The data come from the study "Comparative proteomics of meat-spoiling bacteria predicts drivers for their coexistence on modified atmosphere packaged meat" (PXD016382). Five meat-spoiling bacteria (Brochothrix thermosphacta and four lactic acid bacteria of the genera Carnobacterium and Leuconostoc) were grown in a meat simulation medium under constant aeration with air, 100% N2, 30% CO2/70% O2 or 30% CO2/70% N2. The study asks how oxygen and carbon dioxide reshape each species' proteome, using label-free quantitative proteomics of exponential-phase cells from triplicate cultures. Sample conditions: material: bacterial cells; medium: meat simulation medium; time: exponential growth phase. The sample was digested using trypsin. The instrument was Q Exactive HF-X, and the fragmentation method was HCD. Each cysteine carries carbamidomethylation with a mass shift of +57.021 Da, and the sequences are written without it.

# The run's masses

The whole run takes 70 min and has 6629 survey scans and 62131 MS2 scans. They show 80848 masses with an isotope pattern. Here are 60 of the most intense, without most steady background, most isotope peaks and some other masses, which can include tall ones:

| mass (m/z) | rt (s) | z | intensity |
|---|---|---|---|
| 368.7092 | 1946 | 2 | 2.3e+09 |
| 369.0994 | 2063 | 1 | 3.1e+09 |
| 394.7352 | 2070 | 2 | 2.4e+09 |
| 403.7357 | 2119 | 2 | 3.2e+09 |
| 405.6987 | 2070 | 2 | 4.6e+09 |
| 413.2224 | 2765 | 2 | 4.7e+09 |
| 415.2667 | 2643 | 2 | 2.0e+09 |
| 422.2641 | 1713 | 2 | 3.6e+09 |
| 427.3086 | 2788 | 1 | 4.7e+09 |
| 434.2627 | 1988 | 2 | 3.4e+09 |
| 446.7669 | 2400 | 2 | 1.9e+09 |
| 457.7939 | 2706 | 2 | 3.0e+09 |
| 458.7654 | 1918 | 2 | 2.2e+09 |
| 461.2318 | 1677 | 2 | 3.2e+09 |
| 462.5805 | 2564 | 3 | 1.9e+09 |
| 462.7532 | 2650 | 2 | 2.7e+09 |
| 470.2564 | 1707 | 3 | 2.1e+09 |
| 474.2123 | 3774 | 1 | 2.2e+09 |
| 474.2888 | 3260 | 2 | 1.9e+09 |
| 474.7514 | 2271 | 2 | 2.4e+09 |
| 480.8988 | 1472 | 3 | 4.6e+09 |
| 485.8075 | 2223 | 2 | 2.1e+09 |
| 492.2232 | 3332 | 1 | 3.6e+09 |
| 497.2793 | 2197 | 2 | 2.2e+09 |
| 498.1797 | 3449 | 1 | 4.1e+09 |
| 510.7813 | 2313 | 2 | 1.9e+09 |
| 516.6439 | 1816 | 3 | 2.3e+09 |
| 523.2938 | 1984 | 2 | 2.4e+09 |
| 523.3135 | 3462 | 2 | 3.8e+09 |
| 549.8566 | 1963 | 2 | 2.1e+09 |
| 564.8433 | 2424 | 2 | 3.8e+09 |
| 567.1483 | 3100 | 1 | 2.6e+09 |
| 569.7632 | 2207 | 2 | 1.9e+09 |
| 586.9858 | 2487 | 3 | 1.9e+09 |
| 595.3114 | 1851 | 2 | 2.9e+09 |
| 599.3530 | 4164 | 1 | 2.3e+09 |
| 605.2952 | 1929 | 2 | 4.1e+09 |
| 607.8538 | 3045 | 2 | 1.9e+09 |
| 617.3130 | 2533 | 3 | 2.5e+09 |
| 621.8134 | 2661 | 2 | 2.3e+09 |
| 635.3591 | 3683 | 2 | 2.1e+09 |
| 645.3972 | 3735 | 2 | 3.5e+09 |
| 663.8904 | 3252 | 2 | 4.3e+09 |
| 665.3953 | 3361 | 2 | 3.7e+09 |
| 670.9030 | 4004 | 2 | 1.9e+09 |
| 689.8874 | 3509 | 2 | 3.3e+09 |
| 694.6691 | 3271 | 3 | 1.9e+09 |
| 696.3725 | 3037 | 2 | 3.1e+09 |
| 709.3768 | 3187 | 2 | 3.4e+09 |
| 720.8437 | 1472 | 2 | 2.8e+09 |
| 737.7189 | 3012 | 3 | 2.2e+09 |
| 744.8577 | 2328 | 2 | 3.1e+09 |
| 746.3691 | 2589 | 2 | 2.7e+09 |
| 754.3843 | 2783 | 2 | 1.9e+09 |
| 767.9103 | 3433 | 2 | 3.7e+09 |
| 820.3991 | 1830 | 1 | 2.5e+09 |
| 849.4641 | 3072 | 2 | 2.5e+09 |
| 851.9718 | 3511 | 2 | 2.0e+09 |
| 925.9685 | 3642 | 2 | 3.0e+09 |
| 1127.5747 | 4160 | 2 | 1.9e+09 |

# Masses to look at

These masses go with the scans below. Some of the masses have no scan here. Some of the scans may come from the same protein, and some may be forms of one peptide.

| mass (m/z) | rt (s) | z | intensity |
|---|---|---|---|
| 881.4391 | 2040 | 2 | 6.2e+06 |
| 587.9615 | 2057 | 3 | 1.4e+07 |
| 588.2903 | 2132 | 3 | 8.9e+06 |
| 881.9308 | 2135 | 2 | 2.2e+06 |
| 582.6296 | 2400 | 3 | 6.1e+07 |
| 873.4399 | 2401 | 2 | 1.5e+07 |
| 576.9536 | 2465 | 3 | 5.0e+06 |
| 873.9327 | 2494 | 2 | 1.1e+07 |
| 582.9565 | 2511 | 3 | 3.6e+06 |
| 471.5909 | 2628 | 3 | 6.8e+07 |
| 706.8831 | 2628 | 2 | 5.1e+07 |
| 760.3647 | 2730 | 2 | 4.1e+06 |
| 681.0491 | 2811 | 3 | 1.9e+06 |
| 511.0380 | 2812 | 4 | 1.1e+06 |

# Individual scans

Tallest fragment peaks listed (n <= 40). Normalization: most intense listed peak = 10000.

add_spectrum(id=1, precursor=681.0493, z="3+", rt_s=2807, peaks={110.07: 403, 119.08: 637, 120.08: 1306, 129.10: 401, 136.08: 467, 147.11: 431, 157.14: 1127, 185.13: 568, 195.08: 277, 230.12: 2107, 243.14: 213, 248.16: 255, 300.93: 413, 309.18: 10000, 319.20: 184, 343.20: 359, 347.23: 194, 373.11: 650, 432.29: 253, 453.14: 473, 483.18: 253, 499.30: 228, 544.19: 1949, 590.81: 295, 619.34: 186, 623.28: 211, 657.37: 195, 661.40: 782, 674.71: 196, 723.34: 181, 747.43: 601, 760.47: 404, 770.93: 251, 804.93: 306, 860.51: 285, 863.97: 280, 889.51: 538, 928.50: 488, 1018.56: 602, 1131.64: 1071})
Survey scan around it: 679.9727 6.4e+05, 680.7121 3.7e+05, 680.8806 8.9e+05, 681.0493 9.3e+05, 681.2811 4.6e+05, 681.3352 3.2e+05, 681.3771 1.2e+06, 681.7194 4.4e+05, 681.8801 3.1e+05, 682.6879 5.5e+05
Sequence: AIESVKNDVSHLSIDIATK with an M+1 precursor (confidence 0.99)
Protein: ATP synthase subunit b (atpF, A0AAW9JYK0)
Interpreted peaks: imm H (110.07), y1-H2O (129.10), y1 (147.11), a2 (157.14), b2 (185.13), y2 (248.16), y3 (319.20), y4 (432.29), y9²⁺ (499.30), b11²⁺ (590.81), y17³⁺ (619.34), precursor-H2O³⁺ (674.71), y7 (747.43), y14²⁺ (770.93), b15²⁺ (804.93), y8 (860.51), y16²⁺ (863.97), y17²⁺ (928.50)

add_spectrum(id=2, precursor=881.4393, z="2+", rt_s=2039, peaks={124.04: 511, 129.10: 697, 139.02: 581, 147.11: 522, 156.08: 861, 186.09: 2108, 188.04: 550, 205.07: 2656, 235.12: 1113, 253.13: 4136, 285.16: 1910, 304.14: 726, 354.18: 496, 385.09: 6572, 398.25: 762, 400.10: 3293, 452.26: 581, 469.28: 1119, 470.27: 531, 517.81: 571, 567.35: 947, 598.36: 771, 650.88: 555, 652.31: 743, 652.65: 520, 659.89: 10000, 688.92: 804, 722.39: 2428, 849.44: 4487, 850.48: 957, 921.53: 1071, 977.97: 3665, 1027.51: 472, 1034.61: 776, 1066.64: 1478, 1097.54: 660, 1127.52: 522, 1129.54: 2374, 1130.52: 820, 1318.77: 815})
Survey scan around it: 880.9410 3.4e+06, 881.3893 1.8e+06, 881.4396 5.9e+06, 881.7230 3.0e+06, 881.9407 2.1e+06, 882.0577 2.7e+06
Sequence: ARENGENIQDEM(ox)LVK (confidence 0.60)
Protein: ATP synthase subunit b (atpF, A0AAW9JYK0), if the peptide is right
Interpreted peaks: y1 (147.11), b10 (1127.52)

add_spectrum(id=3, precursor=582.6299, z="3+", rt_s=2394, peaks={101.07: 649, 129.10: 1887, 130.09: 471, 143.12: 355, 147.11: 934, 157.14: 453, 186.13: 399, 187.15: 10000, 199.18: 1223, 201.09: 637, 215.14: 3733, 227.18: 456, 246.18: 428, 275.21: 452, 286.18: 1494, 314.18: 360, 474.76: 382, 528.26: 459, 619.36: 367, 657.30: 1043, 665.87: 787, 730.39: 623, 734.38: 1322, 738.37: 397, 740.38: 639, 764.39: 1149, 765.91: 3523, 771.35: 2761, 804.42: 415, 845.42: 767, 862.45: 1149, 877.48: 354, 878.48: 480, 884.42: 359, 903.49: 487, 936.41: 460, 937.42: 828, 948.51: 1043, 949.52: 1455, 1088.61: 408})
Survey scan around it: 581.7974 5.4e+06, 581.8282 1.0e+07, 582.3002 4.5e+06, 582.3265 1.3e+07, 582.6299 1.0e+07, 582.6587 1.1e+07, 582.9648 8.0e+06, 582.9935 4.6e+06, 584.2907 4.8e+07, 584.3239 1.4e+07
Sequence: ARENGENIQDEMLVK (confidence 0.99)
Protein: ATP synthase subunit b (atpF, A0AAW9JYK0)
Interpreted peaks: imm Q (101.07), y1-H2O (129.10), y1-NH3 (130.09), y1 (147.11), y2 (246.18), b5 (528.26), b6 (657.30), y6 (734.38), b7 (771.35), y7-NH3 (845.42), y7 (862.45), b8 (884.42)

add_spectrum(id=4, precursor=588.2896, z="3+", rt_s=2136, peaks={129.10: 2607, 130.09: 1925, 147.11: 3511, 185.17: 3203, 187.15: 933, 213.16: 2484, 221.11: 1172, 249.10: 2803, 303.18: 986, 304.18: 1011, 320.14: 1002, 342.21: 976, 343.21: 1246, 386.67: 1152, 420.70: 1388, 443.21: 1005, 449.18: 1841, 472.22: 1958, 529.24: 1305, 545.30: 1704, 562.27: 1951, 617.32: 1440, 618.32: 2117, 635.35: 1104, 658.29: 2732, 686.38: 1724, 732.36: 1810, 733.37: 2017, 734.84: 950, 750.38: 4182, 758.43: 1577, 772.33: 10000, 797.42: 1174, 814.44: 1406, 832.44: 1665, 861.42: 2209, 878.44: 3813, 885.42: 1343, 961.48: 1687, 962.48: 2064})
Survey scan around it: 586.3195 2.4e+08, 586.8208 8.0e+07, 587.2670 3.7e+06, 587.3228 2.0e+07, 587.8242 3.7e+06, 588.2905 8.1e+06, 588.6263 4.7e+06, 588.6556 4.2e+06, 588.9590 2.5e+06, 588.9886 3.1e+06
Sequence: AREN(deam)GENIQDEM(ox)LVK (confidence 0.95)
Protein: ATP synthase subunit b (atpF, A0AAW9JYK0)
Interpreted peaks: y1-H2O (129.10), y1-NH3 (130.09), y1 (147.11), internal LV-CO (185.17), internal LV (213.16), b7²⁺ (386.67), b8²⁺ (443.21), b4 (472.22), b5 (529.24), y5-NH3 (618.32), y5 (635.35), b6 (658.29), y6-CH4SO (686.38), y6-H2O (732.36), y6 (750.38), b7 (772.33), y7-CH4SO (814.44), y7-NH3 (861.42), y7 (878.44), b8 (885.42)

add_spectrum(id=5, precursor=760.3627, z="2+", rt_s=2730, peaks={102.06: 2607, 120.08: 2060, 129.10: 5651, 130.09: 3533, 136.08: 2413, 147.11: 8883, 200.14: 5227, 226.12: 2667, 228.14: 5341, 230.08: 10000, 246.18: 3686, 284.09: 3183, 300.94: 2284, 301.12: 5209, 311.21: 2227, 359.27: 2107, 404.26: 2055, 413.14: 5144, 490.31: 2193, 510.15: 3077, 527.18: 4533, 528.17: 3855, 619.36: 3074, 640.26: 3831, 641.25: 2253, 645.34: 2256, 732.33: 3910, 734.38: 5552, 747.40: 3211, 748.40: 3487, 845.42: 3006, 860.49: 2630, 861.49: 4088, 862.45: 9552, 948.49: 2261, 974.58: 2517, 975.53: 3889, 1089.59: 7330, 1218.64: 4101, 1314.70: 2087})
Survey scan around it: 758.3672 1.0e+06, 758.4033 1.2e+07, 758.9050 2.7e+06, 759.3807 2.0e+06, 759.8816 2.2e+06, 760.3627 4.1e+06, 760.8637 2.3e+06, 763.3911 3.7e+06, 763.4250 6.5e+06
Compared with scan 3, this peptide measures about 226.16 Da lighter. Recurring here: scan 3's y1, y2, y6 and y7.
Sequence: EN(deam)GENIQDEMLVK (confidence 0.95)
Protein: ATP synthase subunit b (atpF, A0AAW9JYK0)
Interpreted peaks: a1 (102.06), y1-H2O (129.10), y1-NH3 (130.09), y1 (147.11), internal NI-CO (200.14), internal NI (228.14), y2 (246.18), b3-H2O (284.09), y3 (359.27), b4-H2O (413.14), y4 (490.31), b5-H2O (527.18), b5-NH3 (528.17), y5 (619.36), b6-H2O (640.26), b6-NH3 (641.25), y6 (734.38), y7-NH3 (845.42), y7 (862.45), y8 (975.53)

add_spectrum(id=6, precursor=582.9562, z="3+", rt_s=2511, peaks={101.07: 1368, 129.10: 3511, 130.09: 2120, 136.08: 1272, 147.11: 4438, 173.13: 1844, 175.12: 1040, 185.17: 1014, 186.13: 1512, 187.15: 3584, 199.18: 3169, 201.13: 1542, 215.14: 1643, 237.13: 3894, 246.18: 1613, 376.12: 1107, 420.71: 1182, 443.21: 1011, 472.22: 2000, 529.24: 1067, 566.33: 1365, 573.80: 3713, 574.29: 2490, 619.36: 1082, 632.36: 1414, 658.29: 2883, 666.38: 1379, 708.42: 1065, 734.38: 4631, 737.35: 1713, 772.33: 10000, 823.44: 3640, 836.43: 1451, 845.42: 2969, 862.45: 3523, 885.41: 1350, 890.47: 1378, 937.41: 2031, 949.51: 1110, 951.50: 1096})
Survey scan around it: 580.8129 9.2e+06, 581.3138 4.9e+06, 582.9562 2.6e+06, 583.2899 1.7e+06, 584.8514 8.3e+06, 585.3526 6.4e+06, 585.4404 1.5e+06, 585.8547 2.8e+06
Relative to scan 3, this peptide measures about 0.98 Da heavier. The peaks in common include scan 3's y1, y2, y6 and y7. Shifted by that mass: scan 3's b6 to 658.29, b7 to 772.33, b8 to 885.41.
Sequence: AREN(deam)GENIQDEMLVK (confidence 0.95)
Protein: ATP synthase subunit b (atpF, A0AAW9JYK0)
Interpreted peaks: imm Q (101.07), y1-H2O (129.10), y1-NH3 (130.09), y1 (147.11), y2 (246.18), internal DEM (376.12), b8²⁺ (443.21), b4 (472.22), y5 (619.36), b6 (658.29), y6 (734.38), b7 (772.33), y7-NH3 (845.42), y7 (862.45), b8 (885.41)

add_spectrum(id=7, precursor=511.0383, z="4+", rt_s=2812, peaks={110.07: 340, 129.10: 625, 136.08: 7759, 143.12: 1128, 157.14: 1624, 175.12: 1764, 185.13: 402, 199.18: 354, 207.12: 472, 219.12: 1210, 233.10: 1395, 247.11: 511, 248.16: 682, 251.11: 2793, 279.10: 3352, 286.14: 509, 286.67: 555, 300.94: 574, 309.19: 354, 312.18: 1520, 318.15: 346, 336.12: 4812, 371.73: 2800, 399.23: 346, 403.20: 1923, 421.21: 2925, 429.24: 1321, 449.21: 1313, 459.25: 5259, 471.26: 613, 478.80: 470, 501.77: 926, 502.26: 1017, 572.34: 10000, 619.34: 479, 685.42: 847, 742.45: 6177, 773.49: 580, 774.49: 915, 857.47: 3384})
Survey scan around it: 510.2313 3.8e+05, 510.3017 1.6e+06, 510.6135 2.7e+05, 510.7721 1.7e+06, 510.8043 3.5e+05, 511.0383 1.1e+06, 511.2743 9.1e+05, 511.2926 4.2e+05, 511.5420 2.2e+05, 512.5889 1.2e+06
Sequence: no peptide assigned

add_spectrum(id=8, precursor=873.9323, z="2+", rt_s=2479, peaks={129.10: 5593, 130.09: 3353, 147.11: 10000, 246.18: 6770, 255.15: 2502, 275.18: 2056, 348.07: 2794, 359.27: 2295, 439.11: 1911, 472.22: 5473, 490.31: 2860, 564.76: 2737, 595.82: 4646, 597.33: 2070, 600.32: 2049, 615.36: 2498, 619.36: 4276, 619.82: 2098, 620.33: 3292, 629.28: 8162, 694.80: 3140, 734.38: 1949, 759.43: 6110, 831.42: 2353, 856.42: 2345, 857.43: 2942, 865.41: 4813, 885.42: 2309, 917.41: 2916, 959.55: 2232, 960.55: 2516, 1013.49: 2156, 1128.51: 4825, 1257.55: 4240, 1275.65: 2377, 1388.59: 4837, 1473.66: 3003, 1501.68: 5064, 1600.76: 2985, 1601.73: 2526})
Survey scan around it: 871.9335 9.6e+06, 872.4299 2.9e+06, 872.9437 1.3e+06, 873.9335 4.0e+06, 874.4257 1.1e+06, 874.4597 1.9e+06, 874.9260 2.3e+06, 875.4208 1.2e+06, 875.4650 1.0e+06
The same neutral mass as scan 6, in a different charge state. Recurring here: that scan's b4, b8, y1, y2, y5 and y6.
Sequence: AREN(deam)GENIQDEMLVK (confidence 0.98)
Protein: ATP synthase subunit b (atpF, A0AAW9JYK0)
Interpreted peaks: y1-H2O (129.10), y1-NH3 (130.09), y1 (147.11), y2 (246.18), y3 (359.27), b4 (472.22), y4 (490.31), b10²⁺ (564.76), y5 (619.36), b11²⁺ (629.28), b12²⁺ (694.80), y6 (734.38), a8 (857.43), precursor-NH3²⁺ (865.41), b8 (885.42), b9 (1013.49), b10 (1128.51), b11 (1257.55), y11 (1275.65), b12 (1388.59), b13 (1501.68), b14 (1600.76)

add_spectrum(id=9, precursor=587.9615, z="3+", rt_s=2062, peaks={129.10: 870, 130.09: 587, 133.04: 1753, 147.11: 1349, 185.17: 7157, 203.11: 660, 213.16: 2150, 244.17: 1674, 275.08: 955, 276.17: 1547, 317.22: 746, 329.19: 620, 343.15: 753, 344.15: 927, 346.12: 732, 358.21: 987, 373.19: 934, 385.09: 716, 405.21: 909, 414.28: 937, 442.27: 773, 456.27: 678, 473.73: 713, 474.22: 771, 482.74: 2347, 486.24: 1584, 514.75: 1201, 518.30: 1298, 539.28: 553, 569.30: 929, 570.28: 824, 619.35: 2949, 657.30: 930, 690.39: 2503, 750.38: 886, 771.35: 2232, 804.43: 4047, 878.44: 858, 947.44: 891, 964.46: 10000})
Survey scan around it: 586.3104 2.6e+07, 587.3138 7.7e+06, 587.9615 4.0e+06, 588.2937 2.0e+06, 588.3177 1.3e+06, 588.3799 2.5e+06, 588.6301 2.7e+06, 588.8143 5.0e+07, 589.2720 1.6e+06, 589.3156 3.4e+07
Relative to scan 4, this peptide measures about 0.98 Da lighter. Shared peaks include scan 4's y1, y6 and y7. Moved by the same mass: scan 4's b6 to 657.30, b7 to 771.35.
Sequence: ARENGENIQDEM(ox)LVK (confidence 0.90)
Protein: ATP synthase subunit b (atpF, A0AAW9JYK0)
Interpreted peaks: y1-H2O (129.10), y1-NH3 (130.09), y1 (147.11), b6 (657.30), y6 (750.38), b7 (771.35), y7 (878.44)
Further peaks fit a co-eluting peptide: VICNATLETR (2+, m/z 588.81): b2 (213.16), y2 (276.17), b3 (373.19), y3 (405.21), y4 (518.30), y5 (619.35), y6 (690.39), y7 (804.43), y8 (964.46)

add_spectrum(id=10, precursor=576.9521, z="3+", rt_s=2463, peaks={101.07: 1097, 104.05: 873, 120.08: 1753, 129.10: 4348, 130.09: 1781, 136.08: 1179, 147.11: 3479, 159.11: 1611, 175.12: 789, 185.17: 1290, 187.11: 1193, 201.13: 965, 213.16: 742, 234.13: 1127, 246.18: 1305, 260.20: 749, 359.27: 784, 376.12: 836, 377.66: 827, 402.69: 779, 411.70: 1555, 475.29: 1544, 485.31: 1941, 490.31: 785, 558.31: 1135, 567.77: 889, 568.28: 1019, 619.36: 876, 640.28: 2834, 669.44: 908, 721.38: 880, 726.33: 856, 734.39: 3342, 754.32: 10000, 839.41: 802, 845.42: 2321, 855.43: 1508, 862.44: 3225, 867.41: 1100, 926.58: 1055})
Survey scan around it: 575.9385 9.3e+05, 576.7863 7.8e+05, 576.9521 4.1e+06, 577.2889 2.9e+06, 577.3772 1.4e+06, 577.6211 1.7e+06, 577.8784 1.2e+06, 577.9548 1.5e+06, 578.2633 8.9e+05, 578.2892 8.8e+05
Compared with scan 3, this peptide measures about 17.03 Da lighter. Shared peaks include scan 3's y1, y2, y6 and y7. Moved by the same mass: that scan's b6 to 640.28, b7 to 754.32, b8 to 867.41.
Sequence: AREN(-nh3)GENIQDEMLVK (confidence 0.65)
Protein: ATP synthase subunit b (atpF, A0AAW9JYK0), if the peptide is right
Interpreted peaks: imm Q (101.07), imm M (104.05), y1-H2O (129.10), y1-NH3 (130.09), y1 (147.11), internal LV-CO (185.17), internal LV (213.16), y2 (246.18), y3 (359.27), internal DEM (376.12), b7²⁺ (377.66), y4 (490.31), y5 (619.36), b6 (640.28), a7 (726.33), y6 (734.39), b7 (754.32), a8 (839.41), y7-NH3 (845.42), y7 (862.44), b8 (867.41)

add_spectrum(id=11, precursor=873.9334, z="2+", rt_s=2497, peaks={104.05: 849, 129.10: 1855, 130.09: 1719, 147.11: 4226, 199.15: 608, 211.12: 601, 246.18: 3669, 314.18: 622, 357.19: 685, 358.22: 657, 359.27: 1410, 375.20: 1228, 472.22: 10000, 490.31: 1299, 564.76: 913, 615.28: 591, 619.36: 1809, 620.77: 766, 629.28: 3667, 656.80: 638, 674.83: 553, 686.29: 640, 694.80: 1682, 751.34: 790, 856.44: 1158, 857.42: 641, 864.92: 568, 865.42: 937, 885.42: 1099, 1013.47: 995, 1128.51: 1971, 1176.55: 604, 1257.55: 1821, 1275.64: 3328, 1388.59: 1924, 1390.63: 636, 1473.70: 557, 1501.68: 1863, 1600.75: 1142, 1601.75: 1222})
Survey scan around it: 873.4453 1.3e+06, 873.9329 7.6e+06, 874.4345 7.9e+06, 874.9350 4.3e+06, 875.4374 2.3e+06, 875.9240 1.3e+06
Same precursor as scan 8 and at about the same time. The peaks in common include that scan's b13, b14, y1, y2, y3, y4, y5 and y11.
Sequence: AREN(deam)GENIQDEMLVK (confidence 0.99)
Protein: ATP synthase subunit b (atpF, A0AAW9JYK0)
Interpreted peaks: imm M (104.05), y1-H2O (129.10), y1-NH3 (130.09), y1 (147.11), b2-NH3 (211.12), y2 (246.18), b3 (357.19), y3 (359.27), b4 (472.22), y4 (490.31), b10²⁺ (564.76), y5 (619.36), b11-NH3²⁺ (620.77), b11²⁺ (629.28), b12-NH3²⁺ (686.29), b12²⁺ (694.80), b13²⁺ (751.34), a8 (857.42), precursor-H2O²⁺ (864.92), precursor-NH3²⁺ (865.42), b8 (885.42), b9 (1013.47), b10 (1128.51), b11 (1257.55), y11 (1275.64), b12 (1388.59), b13 (1501.68), b14 (1600.75), b14 M+1 (1601.75)

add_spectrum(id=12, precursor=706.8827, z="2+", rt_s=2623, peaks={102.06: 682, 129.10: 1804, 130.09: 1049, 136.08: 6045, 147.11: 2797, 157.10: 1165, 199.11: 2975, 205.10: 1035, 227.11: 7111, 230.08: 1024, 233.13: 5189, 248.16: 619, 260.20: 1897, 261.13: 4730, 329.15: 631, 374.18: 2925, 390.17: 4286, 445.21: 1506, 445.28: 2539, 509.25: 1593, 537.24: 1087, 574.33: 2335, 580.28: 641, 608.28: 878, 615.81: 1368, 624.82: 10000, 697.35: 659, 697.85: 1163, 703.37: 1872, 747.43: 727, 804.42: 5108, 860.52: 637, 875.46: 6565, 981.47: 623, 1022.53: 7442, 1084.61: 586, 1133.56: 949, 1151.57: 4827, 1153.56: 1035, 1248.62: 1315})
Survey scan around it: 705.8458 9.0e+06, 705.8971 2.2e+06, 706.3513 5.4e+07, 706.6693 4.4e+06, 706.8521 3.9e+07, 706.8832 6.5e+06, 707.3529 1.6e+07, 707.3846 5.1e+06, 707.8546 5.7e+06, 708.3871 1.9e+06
Sequence: NDVSHLSIDIATK (confidence 0.99)
Protein: ATP synthase subunit b (atpF, A0AAW9JYK0)
Interpreted peaks: y1-H2O (129.10), y1-NH3 (130.09), y1 (147.11), b2 (230.08), y2 (248.16), b3 (329.15), b12-H2O²⁺ (624.82), y7 (747.43), y8 (860.52), b9 (981.47), y10 (1084.61)
Further peaks fit a co-eluting peptide: YPEFATEEGQLK (2+, m/z 706.35): y2 (260.20), b2 (261.13), b3 (390.17), y4 (445.28), b4 (537.24), y5 (574.33), b5 (608.28), y6 (703.37), y7 (804.42), y8 (875.46), y9 (1022.53), y10 (1151.57), y11 (1248.62)

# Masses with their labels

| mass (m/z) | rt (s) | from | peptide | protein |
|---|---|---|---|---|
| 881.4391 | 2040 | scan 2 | ARENGENIQDEM(ox)LVK (uncertain) | atpF, if the peptide is right |
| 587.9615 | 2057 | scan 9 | ARENGENIQDEM(ox)LVK | atpF |
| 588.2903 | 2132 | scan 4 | AREN(deam)GENIQDEM(ox)LVK | atpF |
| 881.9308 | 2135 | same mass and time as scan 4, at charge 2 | AREN(deam)GENIQDEM(ox)LVK | atpF |
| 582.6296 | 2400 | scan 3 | ARENGENIQDEMLVK | atpF |
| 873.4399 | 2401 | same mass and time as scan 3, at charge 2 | ARENGENIQDEMLVK | atpF |
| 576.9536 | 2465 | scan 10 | AREN(-nh3)GENIQDEMLVK (uncertain) | atpF, if the peptide is right |
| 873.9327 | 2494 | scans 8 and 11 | AREN(deam)GENIQDEMLVK | atpF |
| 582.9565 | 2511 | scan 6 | AREN(deam)GENIQDEMLVK | atpF |
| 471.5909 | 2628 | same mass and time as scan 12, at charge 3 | NDVSHLSIDIATK | atpF |
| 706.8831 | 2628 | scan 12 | NDVSHLSIDIATK | atpF |
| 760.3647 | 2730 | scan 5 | EN(deam)GENIQDEMLVK | atpF |
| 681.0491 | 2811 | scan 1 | AIESVKNDVSHLSIDIATK with an M+1 precursor | atpF |
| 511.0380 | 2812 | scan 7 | unknown | - |

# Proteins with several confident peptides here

- Scans 1, 3, 4, 5, 6, 8, 9, 11 and 12: 4 peptides of ATP synthase subunit b (atpF, A0AAW9JYK0). These scans cover residues 87-101 and 124-142 of its 168 residues. Scans 2 and 10 may belong here too.